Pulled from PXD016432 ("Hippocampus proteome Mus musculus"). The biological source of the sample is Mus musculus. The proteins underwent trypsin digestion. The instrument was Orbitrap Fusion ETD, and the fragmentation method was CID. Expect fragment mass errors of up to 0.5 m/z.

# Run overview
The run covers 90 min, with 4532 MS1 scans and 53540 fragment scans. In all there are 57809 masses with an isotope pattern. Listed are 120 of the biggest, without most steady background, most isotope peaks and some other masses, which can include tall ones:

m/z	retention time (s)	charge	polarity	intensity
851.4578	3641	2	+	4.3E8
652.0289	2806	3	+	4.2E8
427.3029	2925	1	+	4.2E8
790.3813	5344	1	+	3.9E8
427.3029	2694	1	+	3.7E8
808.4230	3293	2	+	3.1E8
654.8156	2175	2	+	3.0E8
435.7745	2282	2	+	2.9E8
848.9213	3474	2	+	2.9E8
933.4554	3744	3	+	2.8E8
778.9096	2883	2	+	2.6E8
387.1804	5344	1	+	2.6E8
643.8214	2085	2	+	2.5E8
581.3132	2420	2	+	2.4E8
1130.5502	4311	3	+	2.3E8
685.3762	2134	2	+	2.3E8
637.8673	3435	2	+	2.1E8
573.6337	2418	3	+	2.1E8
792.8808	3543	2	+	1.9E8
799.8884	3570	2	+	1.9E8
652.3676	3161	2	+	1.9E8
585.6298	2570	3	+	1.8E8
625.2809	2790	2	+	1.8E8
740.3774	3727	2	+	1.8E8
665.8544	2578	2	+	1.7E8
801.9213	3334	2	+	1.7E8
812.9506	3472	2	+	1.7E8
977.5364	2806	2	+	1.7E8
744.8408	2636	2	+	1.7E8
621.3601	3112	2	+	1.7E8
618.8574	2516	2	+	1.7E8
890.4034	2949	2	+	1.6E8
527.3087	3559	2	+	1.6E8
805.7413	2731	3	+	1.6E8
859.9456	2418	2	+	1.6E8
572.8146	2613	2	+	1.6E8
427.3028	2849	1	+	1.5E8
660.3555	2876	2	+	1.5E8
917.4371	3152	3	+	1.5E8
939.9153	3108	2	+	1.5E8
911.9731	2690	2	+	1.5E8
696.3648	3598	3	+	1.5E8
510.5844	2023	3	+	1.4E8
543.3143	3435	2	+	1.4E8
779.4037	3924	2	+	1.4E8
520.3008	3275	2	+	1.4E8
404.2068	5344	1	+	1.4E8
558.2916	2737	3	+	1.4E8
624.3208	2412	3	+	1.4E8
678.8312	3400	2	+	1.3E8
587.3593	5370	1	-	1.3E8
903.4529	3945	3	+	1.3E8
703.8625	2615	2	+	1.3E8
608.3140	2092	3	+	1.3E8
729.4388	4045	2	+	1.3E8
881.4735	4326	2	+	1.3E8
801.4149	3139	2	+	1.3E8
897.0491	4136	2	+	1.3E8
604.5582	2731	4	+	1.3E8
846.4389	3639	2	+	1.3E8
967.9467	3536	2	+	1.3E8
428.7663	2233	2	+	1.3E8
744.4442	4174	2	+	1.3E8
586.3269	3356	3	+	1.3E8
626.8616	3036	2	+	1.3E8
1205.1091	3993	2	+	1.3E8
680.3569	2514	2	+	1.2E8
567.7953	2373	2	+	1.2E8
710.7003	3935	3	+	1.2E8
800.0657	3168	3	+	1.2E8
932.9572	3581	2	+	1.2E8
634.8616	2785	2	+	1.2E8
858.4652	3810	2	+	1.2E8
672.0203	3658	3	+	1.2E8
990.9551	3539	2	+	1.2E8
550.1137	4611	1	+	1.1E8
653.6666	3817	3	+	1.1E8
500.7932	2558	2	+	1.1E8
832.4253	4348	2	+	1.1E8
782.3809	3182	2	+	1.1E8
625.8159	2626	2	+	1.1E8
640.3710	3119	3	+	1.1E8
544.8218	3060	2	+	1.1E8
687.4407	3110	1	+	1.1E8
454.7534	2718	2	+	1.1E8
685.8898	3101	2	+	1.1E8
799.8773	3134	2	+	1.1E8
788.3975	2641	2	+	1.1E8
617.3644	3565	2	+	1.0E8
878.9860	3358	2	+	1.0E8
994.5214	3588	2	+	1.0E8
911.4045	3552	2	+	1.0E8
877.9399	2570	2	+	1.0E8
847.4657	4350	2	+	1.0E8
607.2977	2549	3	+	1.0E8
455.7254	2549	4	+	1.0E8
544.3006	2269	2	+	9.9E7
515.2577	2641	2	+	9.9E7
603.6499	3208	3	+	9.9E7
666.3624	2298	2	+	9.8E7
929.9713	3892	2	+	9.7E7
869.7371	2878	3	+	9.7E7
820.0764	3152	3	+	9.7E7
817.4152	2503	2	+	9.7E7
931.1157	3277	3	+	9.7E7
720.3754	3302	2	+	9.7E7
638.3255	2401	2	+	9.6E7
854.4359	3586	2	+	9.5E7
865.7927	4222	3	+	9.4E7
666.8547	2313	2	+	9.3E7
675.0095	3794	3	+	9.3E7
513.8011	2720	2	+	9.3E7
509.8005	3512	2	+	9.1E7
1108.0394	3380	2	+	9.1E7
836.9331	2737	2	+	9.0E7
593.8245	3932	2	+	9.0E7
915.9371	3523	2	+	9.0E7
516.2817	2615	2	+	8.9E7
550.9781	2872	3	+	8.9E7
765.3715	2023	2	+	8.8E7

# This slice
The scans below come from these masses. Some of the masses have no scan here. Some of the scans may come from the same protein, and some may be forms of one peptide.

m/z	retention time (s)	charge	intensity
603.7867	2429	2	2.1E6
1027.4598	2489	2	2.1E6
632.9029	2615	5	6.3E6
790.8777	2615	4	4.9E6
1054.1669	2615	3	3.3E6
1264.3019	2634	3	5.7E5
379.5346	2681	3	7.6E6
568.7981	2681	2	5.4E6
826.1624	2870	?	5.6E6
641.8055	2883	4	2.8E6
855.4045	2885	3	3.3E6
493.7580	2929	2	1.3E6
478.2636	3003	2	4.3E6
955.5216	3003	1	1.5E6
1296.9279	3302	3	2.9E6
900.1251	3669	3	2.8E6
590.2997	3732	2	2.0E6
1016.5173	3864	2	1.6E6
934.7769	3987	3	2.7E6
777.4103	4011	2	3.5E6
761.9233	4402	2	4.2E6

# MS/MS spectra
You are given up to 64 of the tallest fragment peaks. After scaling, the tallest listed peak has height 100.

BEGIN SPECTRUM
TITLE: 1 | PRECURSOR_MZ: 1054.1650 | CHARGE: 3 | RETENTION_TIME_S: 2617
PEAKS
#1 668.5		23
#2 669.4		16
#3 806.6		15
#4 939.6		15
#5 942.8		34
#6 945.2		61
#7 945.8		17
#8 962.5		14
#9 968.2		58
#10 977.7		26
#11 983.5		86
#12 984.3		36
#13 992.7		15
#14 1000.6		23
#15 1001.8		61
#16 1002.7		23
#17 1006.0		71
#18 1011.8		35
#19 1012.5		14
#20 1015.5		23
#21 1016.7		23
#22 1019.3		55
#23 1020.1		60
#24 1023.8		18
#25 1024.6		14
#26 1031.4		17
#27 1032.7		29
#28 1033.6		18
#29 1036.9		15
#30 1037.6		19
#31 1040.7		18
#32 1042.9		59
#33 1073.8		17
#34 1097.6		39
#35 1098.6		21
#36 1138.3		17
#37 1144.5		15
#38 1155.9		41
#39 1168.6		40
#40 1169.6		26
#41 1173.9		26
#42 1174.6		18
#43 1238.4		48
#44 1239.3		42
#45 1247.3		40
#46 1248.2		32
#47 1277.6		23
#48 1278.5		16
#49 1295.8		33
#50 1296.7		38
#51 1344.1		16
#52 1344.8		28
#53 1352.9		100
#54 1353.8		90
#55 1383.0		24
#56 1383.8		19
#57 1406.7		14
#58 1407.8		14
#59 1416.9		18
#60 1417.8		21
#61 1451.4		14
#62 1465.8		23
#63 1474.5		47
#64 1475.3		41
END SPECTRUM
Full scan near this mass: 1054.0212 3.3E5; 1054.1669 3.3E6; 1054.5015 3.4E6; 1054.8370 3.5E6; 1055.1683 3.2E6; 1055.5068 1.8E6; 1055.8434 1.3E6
Interpreted peaks: 668.5 = y6 | 1040.7 = y9 +EQD | 1097.6 = y10 +G | 1168.6 = y11 +A | 1296.7 = y12 +K | 942.8 = y17^2 | 1073.8 = y19^2 +YV | 1138.3 = y20^2 +E | 1173.9 = y21^2 +A | 1238.4 = y22^2 +E | 1295.8 = y23^2 +D | 1352.9 = y24^2 +N | 1416.9 = y25^2 +K | 945.2 = y25^3 | 1474.5 = y26^2 +D | 1015.5 = b9 | 1277.6 = b11 +YV | 1032.7 = b18^2 | 1247.3 = b22^2 | 1383.0 = b25^2 +ASI | 1451.4 = b26^2 +H | 1098.6 = y10 M+1 | 1169.6 = y11 M+1 | 1278.5 = b11 M+1
ID: NVDKNDEAEYVC(cam)IAENKAGEQDASIHLK - 99%

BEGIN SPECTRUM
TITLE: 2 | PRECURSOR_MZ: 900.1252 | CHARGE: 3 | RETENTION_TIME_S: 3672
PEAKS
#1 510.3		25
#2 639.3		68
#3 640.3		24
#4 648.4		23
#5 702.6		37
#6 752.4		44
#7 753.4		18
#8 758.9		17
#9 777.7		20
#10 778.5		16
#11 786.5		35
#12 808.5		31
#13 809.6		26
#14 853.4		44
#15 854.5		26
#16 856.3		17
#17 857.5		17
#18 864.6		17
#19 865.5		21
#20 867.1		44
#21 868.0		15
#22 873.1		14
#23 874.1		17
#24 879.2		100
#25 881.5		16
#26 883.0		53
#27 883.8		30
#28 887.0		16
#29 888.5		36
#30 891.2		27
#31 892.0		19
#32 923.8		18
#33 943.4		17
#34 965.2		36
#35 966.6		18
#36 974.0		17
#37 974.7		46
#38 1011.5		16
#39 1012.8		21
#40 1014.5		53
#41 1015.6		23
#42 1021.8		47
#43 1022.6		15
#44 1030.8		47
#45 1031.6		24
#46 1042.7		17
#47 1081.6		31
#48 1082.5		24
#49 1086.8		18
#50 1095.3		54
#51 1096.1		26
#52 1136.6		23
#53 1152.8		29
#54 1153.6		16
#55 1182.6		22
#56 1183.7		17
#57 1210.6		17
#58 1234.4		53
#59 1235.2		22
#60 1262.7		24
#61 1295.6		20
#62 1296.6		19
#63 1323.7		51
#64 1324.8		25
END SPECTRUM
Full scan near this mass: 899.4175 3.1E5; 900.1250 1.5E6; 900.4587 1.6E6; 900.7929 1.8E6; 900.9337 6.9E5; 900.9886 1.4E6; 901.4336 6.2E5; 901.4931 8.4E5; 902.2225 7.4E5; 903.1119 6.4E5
Interpreted peaks: 510.3 = y4 | 639.3 = y5 +E | 752.4 = y6 +L | 853.4 = y7 +T | 966.6 = y8 +L | 1081.6 = y9 +D | 1182.6 = y10 +T | 1295.6 = y11 +I | 648.4 = y11^2 | 891.2 = y16^2 | 702.6 = b14^2 | 758.9 = b15^2 +I | 867.1 = b17^2 +TD | 923.8 = b18^2 +L | 974.0 = b19^2 +T | 1030.8 = b20^2 +L | 1095.3 = b21^2 +E | 1152.8 = b22^2 +D | 1234.4 = b23^2 +Y | 1262.7 = b24^2 +G | 786.5 = b8-H2O | 965.2 = b19-H2O^2 | 1021.8 = b20-H2O^2 | 640.3 = y5 M+1 | 753.4 = y6 M+1 | 854.5 = y7 M+1 | 1082.5 = y9 M+1 | 1183.7 = y10 M+1 | 1296.6 = y11 M+1
ID: VFLKGGSDNDASLVITDLTLEDYGR - 99%

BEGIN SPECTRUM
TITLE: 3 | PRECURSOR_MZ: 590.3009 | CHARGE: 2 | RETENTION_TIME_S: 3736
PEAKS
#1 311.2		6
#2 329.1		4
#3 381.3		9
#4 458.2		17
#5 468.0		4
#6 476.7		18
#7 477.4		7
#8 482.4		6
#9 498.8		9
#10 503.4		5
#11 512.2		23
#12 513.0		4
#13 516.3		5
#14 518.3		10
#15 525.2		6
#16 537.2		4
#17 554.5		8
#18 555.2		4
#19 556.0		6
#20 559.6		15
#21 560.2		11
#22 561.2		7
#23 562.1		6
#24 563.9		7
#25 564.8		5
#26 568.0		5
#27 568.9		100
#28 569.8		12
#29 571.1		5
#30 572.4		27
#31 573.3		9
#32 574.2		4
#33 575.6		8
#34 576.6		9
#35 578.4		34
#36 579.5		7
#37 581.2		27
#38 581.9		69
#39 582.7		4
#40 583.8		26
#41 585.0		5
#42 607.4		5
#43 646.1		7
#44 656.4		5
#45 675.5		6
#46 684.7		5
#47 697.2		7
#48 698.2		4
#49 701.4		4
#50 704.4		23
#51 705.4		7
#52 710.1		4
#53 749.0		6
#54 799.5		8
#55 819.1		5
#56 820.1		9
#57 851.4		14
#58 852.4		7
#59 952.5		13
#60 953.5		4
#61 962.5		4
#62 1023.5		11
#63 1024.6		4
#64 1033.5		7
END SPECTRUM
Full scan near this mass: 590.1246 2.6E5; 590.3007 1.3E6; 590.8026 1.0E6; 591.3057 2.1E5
Interpreted peaks: 381.3 = y3 +YAK | 518.3 = y4 +H | 704.4 = y5 +W | 851.4 = y6 +F | 952.5 = y7 +T | 476.7 = y7^2 | 1023.5 = y8 +A | 512.2 = y8^2 | 329.1 = b3 +(carb)-LAT | 799.5 = b6 +FWH | 962.5 = b7 +Y | 1033.5 = b8 +A | 311.2 = b3-H2O | 458.2 = b4-H2O | 581.2 = precursor-H2O^2 | 705.4 = y5 M+1 | 852.4 = y6 M+1 | 953.5 = y7 M+1 | 1024.6 = y8 M+1
ID: (carb)-LATFWHYAK - 85%; else something unlisted - 15%

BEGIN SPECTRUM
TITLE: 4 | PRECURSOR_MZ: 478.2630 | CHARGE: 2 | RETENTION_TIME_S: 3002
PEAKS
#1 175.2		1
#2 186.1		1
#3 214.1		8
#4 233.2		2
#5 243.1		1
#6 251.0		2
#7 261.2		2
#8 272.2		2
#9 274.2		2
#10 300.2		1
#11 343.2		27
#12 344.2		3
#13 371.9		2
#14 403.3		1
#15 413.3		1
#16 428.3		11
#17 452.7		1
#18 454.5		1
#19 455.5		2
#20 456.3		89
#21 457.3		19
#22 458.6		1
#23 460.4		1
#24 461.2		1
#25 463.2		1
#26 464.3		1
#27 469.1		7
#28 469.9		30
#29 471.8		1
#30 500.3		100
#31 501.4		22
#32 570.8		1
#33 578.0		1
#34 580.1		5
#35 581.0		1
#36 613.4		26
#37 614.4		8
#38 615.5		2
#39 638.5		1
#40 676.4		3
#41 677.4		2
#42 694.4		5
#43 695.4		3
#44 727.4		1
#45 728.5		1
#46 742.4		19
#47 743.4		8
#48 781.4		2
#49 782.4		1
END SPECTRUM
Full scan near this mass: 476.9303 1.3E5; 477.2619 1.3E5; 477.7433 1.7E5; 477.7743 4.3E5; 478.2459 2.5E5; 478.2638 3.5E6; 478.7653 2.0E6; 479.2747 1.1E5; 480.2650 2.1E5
Interpreted peaks: 500.3 = y4 | 613.4 = y5 +I | 742.4 = y6 +E | 214.1 = b2 +(carb)-GI | 343.2 = b3 +E | 456.3 = b4 +I | 781.4 = b7 +PEV | 428.3 = y7^2 or a4 | 457.3 = b4 M+1 | 501.4 = y4 M+1 | 614.4 = y5 M+1 | 743.4 = y6 M+1 | 782.4 = b7 M+1
ID: (carb)-GIEIPEVR - 90%

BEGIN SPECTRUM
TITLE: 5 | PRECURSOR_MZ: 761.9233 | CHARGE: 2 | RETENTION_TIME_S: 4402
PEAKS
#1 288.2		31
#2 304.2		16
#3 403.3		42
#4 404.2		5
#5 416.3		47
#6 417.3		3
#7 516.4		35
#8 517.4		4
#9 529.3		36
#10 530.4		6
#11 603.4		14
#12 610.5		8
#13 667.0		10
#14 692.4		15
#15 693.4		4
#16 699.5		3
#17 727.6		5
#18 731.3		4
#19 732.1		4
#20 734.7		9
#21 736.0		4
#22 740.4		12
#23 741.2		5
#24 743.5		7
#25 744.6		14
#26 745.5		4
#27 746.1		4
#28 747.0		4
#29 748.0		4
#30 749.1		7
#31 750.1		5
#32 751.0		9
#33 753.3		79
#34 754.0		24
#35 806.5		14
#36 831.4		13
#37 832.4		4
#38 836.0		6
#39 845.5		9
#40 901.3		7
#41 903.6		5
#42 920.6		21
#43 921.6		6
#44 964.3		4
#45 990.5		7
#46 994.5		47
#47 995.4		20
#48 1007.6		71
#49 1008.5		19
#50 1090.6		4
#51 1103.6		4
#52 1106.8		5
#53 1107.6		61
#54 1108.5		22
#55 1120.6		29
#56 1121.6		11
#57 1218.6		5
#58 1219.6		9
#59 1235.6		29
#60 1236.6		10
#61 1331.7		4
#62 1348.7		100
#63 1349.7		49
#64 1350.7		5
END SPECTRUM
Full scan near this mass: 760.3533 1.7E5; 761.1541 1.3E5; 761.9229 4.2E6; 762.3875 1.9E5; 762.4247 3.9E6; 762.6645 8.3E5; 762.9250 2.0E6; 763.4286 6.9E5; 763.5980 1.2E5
Interpreted peaks: 288.2 = y2 +IR | 416.3 = y3 +Q | 529.3 = y4 +L | 692.4 = y5 +Y | 806.5 = y6 +N | 920.6 = y7 +N | 1007.6 = y8 +S | 1120.6 = y9 +L | 1219.6 = y10 +V | 610.5 = y10^2 | 667.0 = y11^2 +I | 304.2 = b2 +(carb)-FI | 403.3 = b3 +V | 516.4 = b4 +L | 603.4 = b5 +S | 831.4 = b7 +NN | 994.5 = b8 +Y | 1107.6 = b9 +L | 1235.6 = b10 +Q | 1348.7 = b11 +I | 903.6 = y7-NH3 | 990.5 = y8-NH3 | 1103.6 = y9-NH3 | 699.5 = b6-H2O | 1090.6 = b9-NH3 | 1218.6 = b10-NH3 | 1331.7 = b11-NH3 | 753.3 = precursor-H2O^2 | 404.2 = b3 M+1 | 417.3 = y3 M+1 | 517.4 = b4 M+1 | 530.4 = y4 M+1 | 693.4 = y5 M+1 | 832.4 = b7 M+1 | 921.6 = y7 M+1 | 995.4 = b8 M+1 | 1008.5 = y8 M+1 | 1108.5 = b9 M+1 | 1121.6 = y9 M+1 | 1236.6 = b10 M+1 | 1349.7 = b11 M+1
ID: (carb)-FIVLSNNYLQIR - 90%

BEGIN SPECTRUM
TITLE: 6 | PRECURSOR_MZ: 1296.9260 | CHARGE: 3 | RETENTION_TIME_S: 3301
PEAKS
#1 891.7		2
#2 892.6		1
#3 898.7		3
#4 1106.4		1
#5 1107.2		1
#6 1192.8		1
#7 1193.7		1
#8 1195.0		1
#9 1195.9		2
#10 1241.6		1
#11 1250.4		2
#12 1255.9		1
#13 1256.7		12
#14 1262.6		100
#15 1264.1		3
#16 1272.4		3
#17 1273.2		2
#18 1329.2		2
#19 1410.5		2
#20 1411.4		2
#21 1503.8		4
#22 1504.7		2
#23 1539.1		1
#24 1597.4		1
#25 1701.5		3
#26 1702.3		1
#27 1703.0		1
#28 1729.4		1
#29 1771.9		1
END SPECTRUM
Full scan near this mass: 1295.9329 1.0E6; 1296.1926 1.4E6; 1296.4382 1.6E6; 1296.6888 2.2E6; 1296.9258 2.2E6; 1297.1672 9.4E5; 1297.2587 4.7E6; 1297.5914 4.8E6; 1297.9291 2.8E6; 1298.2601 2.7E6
Interpreted peaks: none made
ID: (cam)-SIQYTDAGEYIC(cam)TASNTIGQDSQSMYLEVQYAPK - 20%; else SIQYTDAGEYIC(cam)TASNTIGQDSQSM(cam)YLEVQYAPK - 10%; else something unlisted - 70%
Too few site-determining ions to place the modification firmly.

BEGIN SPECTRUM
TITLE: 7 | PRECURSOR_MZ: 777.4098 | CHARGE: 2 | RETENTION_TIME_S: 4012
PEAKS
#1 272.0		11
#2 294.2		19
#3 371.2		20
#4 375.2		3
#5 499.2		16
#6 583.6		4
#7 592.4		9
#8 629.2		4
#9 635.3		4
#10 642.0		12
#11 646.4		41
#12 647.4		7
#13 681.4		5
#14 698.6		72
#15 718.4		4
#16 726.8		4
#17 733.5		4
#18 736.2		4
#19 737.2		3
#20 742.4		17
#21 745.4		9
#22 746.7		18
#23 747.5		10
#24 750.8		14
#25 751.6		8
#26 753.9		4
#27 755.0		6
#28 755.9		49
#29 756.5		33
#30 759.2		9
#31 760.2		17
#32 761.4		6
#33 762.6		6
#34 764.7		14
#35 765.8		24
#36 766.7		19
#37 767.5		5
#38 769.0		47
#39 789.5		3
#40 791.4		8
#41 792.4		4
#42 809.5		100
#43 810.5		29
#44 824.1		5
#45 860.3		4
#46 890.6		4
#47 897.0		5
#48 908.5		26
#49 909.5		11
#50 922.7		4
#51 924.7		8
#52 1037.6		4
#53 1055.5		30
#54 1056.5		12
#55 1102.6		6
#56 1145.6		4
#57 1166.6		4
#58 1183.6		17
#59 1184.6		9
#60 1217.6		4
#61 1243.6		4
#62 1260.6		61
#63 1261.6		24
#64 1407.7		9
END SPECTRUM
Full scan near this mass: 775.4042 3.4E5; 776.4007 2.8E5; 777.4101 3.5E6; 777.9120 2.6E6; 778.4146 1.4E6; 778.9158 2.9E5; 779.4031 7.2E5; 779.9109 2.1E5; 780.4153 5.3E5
Interpreted peaks: 294.2 = y2 +FK | 809.5 = y6 | 908.5 = y7 +V | 1055.5 = y8 +F | 1183.6 = y9 +Q | 592.4 = y9^2 | 642.0 = y10^2 +V | 698.6 = y11^2 +I | 272.0 = b2 +(carb)-DI | 371.2 = b3 +V | 499.2 = b4 +Q | 646.4 = b5 +F | 745.4 = b6 +V | 1145.6 = b9 +PFR | 1260.6 = b10 +D | 1407.7 = b11 +F | 791.4 = y6-H2O | 890.6 = y7-H2O | 1037.6 = y8-H2O | 1166.6 = y9-NH3 | 629.2 = b5-NH3 | 1243.6 = b10-NH3 | 647.4 = b5 M+1 | 810.5 = y6 M+1 | 909.5 = y7 M+1 | 1056.5 = y8 M+1 | 1184.6 = y9 M+1 | 1261.6 = b10 M+1
ID: (carb)-DIVQFVPFRDFK - 90%

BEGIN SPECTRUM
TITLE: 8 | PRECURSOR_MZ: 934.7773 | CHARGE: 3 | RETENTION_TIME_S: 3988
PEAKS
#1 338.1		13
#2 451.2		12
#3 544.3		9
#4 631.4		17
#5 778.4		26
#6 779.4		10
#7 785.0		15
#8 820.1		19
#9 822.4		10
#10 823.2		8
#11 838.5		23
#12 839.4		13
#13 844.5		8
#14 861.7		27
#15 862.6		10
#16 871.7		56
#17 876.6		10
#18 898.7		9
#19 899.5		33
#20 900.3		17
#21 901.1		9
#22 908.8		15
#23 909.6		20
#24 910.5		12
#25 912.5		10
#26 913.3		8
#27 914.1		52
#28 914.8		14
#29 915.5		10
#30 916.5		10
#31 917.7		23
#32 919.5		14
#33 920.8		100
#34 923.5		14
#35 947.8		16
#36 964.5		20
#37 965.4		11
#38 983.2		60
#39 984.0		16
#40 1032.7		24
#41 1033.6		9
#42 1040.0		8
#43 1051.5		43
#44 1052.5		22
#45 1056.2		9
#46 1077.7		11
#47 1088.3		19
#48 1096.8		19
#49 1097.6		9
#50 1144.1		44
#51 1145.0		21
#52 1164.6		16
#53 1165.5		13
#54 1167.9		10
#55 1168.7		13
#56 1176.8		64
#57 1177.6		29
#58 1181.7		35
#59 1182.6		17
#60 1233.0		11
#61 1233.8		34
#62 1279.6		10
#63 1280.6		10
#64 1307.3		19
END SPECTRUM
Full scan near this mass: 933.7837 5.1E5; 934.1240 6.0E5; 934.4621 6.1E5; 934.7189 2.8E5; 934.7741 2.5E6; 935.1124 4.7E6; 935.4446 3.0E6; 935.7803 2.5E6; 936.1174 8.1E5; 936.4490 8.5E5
Interpreted peaks: 544.3 = y5 | 631.4 = y6 +S | 778.4 = y7 +F | 964.5 = y8 +W | 1051.5 = y9 +S | 1164.6 = y10 +I | 1279.6 = y11 +D | 861.7 = y15^2 | 947.8 = y17^2 +GD | 983.2 = y18^2 +A | 1032.7 = y19^2 +V | 1096.8 = y20^2 +Q | 1176.8 = y21^2 +C(cam) | 871.7 = y23^3 +FL | 338.1 = b2 +(carb)-FF | 451.2 = b3 +L | 838.5 = b6 +C(cam)QV | 909.6 = b7 +A | 820.1 = b14^2 | 876.6 = b15^2 +I | 1077.7 = b18-H2O^2 | 779.4 = y7 M+1 | 839.4 = b6 M+1 | 910.5 = b7 M+1 | 965.4 = y8 M+1 | 1052.5 = y9 M+1 | 1165.5 = y10 M+1
ID: (carb)-FFLC(cam)QVAGDAKDKDISWFSPNGEK - 80%; else something unlisted - 20%

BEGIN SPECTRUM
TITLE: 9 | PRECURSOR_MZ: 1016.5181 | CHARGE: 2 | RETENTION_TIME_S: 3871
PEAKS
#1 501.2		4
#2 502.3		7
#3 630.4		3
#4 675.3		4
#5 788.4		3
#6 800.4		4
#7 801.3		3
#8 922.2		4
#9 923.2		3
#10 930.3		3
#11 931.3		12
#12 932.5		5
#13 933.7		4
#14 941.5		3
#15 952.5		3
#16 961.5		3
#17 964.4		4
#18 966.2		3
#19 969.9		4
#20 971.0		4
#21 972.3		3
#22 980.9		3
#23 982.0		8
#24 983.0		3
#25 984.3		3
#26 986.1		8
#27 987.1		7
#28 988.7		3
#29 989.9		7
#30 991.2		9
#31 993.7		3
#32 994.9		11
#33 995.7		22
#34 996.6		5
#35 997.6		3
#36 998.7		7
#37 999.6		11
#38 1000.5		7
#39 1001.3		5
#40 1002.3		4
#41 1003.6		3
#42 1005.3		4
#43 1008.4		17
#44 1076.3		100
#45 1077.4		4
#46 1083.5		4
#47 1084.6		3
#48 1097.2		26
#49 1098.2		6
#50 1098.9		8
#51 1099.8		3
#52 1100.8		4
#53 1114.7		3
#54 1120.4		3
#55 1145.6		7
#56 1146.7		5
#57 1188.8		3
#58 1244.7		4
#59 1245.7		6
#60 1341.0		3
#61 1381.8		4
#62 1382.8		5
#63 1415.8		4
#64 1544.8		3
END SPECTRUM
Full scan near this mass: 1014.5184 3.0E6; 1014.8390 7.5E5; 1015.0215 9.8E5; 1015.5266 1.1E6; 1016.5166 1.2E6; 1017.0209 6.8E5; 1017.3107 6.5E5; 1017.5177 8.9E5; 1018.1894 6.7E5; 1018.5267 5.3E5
Interpreted peaks: 502.3 = y4 | 630.4 = y5 +K | 800.4 = y7 +GL | 931.3 = y8 +M | 1145.6 = y10 +TI | 1244.7 = y11 +V | 675.3 = b6 | 788.4 = b7 +I | 1083.5 = b10-H2O | 1008.4 = precursor-NH3^2 | 932.5 = y8 M+1 | 1146.7 = y10 M+1
ID: (carb)-EANMEGIVTIMGLKPETR - 40%; else something unlisted - 60%

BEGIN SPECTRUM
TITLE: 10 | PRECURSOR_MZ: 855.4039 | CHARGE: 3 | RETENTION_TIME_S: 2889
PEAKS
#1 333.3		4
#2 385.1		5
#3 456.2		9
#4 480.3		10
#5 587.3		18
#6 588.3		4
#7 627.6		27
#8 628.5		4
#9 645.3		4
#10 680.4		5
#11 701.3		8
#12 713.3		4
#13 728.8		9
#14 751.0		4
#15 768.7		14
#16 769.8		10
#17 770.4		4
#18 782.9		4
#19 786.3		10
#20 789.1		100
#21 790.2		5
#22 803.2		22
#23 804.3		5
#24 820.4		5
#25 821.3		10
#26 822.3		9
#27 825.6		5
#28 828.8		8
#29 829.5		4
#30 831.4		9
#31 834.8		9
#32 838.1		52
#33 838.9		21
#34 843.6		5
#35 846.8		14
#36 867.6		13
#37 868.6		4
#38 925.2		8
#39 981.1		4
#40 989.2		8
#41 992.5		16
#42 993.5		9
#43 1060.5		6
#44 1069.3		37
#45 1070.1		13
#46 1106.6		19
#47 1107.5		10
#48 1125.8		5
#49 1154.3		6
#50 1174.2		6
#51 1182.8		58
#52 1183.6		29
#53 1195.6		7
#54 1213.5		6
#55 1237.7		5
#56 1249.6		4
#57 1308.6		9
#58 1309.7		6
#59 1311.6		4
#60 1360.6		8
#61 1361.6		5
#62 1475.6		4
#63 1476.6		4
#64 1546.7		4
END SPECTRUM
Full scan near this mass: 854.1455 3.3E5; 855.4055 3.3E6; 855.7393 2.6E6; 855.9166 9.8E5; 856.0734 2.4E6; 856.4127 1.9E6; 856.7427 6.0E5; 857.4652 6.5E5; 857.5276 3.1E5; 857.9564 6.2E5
Interpreted peaks: 627.6 = y11^2 | 728.8 = y13^2 +SD | 786.3 = y14^2 +D | 867.6 = y15^2 +Y | 925.2 = y16^2 +D | 989.2 = y17^2 +Q | 1069.3 = y18^2 +C(cam) | 1154.3 = y20^2 +GI | 1182.8 = y21^2 +G | 789.1 = y21^3 | 831.4 = b8 | 1311.6 = b12 | 1195.6 = b22^2
ID: TVGGIC(cam)QDYDSDKRFPAFGFGAR - 99%

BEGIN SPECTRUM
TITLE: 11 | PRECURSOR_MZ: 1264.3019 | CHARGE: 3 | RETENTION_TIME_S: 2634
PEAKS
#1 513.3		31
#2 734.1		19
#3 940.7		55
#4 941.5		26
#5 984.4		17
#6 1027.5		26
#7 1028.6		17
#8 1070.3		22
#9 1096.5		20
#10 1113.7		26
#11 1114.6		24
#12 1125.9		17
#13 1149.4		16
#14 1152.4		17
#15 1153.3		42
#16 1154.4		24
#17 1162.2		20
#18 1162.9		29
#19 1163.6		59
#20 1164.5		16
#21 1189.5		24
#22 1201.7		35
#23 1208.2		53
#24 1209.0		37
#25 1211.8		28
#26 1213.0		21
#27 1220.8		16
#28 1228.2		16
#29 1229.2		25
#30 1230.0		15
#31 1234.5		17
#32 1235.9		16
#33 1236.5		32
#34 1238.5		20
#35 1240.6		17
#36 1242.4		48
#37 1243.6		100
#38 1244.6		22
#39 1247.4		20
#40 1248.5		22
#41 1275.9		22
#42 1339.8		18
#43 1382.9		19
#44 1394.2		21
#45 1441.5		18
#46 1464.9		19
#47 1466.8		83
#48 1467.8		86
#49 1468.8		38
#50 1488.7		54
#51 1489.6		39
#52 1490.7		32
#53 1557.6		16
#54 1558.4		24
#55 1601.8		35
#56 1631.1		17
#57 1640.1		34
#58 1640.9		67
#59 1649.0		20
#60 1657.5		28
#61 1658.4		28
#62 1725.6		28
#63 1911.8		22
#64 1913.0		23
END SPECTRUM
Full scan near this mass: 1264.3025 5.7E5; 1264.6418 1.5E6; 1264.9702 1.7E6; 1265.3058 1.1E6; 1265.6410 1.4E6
Interpreted peaks: 513.3 = y5 | 984.4 = y9 | 1240.6 = y11 +QK | 1466.8 = y13 +PE | 734.1 = y13^2 | 940.7 = y17^2 | 1070.3 = y20^2 +SGD | 1382.9 = y26^2 | 1557.6 = y29^2 +GEY | 1657.5 = y31^2 +LS | 1162.2 = y33^3 +GL | 1027.5 = b10 | 1911.8 = b19 | 1113.7 = b22^2 +GEQ | 1162.9 = b23^2 +V | 1211.8 = b24^2 +P | 1640.1 = b31^2 | 1096.5 = b11-H2O | 1028.6 = b10 M+1 | 1467.8 = y13 M+1 | 1913.0 = b19 M+1
ID: LGHGLLSGEYSKPALESGDGEQVPEQKEVQDGIAPR - 90%

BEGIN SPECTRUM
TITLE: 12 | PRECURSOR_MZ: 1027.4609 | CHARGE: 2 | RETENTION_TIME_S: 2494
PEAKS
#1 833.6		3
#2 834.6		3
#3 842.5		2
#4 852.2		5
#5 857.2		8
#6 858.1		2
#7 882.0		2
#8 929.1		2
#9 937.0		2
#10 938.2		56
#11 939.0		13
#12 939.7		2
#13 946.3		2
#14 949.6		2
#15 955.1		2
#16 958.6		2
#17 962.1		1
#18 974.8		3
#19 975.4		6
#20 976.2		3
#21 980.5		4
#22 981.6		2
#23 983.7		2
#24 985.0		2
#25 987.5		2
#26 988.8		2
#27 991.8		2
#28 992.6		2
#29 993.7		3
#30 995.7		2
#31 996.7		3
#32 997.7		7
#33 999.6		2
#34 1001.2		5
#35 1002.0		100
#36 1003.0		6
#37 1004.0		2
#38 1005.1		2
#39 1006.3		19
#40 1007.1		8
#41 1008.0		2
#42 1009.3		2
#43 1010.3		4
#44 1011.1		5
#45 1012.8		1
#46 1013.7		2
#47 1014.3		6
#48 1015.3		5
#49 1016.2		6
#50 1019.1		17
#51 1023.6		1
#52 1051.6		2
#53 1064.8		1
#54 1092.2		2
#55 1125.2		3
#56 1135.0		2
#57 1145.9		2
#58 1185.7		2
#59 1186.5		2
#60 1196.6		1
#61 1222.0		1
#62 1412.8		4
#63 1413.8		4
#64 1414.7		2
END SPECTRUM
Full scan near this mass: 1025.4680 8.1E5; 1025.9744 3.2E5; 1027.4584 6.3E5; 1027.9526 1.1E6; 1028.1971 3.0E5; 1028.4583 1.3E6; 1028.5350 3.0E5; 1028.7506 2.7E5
Interpreted peaks: none made
ID: unassigned

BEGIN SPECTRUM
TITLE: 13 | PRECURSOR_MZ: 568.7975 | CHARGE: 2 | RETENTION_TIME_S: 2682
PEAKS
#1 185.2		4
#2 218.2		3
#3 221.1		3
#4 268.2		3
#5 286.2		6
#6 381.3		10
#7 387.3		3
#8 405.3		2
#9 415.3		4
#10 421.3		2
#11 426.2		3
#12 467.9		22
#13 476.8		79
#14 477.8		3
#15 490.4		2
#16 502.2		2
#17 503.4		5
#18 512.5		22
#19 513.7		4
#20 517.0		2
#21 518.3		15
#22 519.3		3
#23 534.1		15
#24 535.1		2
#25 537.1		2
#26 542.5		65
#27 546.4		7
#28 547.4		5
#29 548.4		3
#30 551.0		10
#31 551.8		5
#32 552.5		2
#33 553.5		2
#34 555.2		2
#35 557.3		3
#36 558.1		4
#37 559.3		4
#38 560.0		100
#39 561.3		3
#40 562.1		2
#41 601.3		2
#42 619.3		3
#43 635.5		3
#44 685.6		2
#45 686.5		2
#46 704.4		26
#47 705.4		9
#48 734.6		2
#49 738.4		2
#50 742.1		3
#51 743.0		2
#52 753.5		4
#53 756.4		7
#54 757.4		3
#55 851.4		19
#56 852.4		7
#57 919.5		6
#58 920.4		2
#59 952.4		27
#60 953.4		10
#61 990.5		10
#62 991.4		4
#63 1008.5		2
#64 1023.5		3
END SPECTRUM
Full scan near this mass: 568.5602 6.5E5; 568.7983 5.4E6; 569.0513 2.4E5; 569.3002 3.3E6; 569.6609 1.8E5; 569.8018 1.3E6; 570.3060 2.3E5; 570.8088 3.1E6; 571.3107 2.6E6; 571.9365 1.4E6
Against scan 3, the neutral mass is about 43.01 Da lighter. Shared peaks include scan 3's y3, y4, y5, y6, y7, y7^2, y8 and y8^2. Shifted by that mass: that scan's b3 to 286.2, b6 to 756.4, b7 to 919.5, b8 to 990.5.
Interpreted peaks: 218.2 = y2 +AK | 381.3 = y3 +Y | 518.3 = y4 +H | 704.4 = y5 +W | 851.4 = y6 +F | 426.2 = y6^2 | 952.4 = y7 +T | 476.8 = y7^2 | 1023.5 = y8 +A | 512.5 = y8^2 | 185.2 = b2 +LA | 286.2 = b3 +T | 619.3 = b5 +FW | 756.4 = b6 +H | 919.5 = b7 +Y | 990.5 = b8 +A | 467.9 = y7-H2O^2 | 268.2 = b3-H2O | 415.3 = b4-H2O | 601.3 = b5-H2O | 738.4 = b6-H2O | 560.0 = precursor-H2O^2 | 519.3 = y4 M+1 | 705.4 = y5 M+1 | 757.4 = b6 M+1 | 852.4 = y6 M+1 | 920.4 = b7 M+1 | 953.4 = y7 M+1 | 991.4 = b8 M+1
ID: LATFWHYAK - 99%

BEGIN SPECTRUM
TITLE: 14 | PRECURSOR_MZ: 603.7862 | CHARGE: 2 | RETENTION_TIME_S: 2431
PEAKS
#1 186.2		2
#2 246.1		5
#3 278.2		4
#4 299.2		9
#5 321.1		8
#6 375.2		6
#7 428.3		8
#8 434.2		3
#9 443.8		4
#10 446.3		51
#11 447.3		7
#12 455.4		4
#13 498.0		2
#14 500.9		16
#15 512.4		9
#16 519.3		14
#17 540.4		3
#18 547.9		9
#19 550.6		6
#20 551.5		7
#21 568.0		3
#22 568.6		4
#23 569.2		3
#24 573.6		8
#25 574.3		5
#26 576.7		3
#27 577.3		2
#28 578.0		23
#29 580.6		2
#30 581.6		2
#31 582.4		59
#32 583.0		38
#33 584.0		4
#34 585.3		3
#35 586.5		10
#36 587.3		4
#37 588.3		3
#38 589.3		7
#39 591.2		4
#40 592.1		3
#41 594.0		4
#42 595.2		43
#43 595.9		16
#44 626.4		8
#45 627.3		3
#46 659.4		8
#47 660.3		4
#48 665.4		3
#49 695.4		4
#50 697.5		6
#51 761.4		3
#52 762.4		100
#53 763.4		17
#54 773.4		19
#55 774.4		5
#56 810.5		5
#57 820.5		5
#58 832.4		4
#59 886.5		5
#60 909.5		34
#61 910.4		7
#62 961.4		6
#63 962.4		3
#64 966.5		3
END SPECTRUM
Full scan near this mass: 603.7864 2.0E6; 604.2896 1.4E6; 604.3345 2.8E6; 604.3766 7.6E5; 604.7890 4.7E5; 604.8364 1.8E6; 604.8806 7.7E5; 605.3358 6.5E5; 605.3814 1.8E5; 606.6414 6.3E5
Interpreted peaks: 246.1 = y2 +AR | 375.2 = y3 +E | 512.4 = y4 +H | 659.4 = y5 +F | 773.4 = y6 +N | 886.5 = y7 +L | 500.9 = y8^2 +N | 321.1 = b2 +(carb)-YN | 434.2 = b3 +L | 695.4 = b5 +NF | 832.4 = b6 +H | 961.4 = b7 +E | 595.2 = precursor-H2O^2 | 660.3 = y5 M+1 | 774.4 = y6 M+1 | 962.4 = b7 M+1
ID: (carb)-YNLNFHEAR - 85%; else something unlisted - 15%

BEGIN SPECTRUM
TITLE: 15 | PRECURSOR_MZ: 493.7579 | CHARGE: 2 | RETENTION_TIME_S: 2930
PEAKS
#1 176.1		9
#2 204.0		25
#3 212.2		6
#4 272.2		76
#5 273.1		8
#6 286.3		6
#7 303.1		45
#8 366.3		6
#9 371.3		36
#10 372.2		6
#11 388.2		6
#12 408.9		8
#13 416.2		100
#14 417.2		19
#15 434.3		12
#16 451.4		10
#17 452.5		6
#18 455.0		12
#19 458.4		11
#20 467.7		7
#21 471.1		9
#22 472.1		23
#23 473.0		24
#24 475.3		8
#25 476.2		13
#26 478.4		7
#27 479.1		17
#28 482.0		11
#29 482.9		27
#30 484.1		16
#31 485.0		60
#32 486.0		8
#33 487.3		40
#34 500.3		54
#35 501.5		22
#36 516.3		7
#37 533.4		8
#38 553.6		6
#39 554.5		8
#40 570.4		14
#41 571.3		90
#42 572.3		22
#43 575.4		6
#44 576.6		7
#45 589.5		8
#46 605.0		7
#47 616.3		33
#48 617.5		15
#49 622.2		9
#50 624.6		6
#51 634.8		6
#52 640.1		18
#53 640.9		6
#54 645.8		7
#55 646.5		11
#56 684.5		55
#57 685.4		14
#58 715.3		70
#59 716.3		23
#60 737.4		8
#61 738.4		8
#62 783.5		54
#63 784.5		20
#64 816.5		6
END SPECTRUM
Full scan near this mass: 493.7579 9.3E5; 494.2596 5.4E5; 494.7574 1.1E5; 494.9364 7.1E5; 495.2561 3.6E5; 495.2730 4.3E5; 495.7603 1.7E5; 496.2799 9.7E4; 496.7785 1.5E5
Interpreted peaks: 272.2 = y2 +PR | 371.3 = y3 +V | 500.3 = y4 +E | 571.3 = y5 +A | 286.3 = y5^2 | 684.5 = y6 +L | 783.5 = y7 +V | 204.0 = b1 +(carb)-C(cam) | 303.1 = b2 +V | 416.2 = b3 +L | 487.3 = b4 +A | 616.3 = b5 +E | 715.3 = b6 +V | 176.1 = a1 | 388.2 = a3 | 485.0 = precursor-H2O^2 | 372.2 = y3 M+1 | 417.2 = b3 M+1 | 501.5 = y4 M+1 | 572.3 = y5 M+1 | 685.4 = y6 M+1 | 716.3 = b6 M+1 | 784.5 = y7 M+1
ID: (carb)-C(cam)VLAEVPR - 90%

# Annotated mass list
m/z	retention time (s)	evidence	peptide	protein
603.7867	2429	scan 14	(carb)-YNLNFHEAR	Hapln1
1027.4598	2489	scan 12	unknown	-
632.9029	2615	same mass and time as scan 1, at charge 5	NVDKNDEAEYVC(cam)IAENKAGEQDASIHLK	Ncam1
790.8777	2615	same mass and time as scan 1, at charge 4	NVDKNDEAEYVC(cam)IAENKAGEQDASIHLK	Ncam1
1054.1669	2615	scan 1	NVDKNDEAEYVC(cam)IAENKAGEQDASIHLK	Ncam1
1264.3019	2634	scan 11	LGHGLLSGEYSKPALESGDGEQVPEQKEVQDGIAPR	Usp5
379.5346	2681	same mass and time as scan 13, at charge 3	LATFWHYAK	Atp5mg
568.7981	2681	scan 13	LATFWHYAK	Atp5mg
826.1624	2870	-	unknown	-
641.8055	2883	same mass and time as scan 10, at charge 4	TVGGIC(cam)QDYDSDKRFPAFGFGAR	Cpne6
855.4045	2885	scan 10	TVGGIC(cam)QDYDSDKRFPAFGFGAR	Cpne6
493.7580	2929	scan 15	(carb)-C(cam)VLAEVPR	Cpne6
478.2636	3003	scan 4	(carb)-GIEIPEVR	Dld
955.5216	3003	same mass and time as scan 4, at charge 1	(carb)-GIEIPEVR	Dld
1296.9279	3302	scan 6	(cam)-SIQYTDAGEYIC(cam)TASNTIGQDSQSMYLEVQYAPK (only a guess)	a variant or close relative of Ncam1, if the peptide is right
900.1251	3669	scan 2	VFLKGGSDNDASLVITDLTLEDYGR	Hapln1
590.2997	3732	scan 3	(carb)-LATFWHYAK	Atp5mg
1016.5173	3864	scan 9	(carb)-EANMEGIVTIMGLKPETR (only a guess)	Ncam1, if the peptide is right
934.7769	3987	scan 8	(carb)-FFLC(cam)QVAGDAKDKDISWFSPNGEK (uncertain)	Ncam1, if the peptide is right
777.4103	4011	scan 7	(carb)-DIVQFVPFRDFK	Cpne6
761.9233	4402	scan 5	(carb)-FIVLSNNYLQIR	Ncam1

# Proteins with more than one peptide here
- Scans 1 and 5: 2 peptides of Neural cell adhesion molecule 1 (Ncam1, P13595). These scans cover residues 166-177 and 277-304 of its 1115 residues. Scans 6, 8 and 9 may belong here too.
- Scans 2 and 14: 2 peptides of Hyaluronan and proteoglycan link protein 1 (Hapln1, Q9QUP5). These scans cover residues 114-138 and 172-180 of its 356 residues.
- Scans 7, 10 and 15: 3 peptides of Copine-6 (Cpne6, Q9Z140). These scans cover residues 343-365, 500-511 and 521-528 of its 557 residues.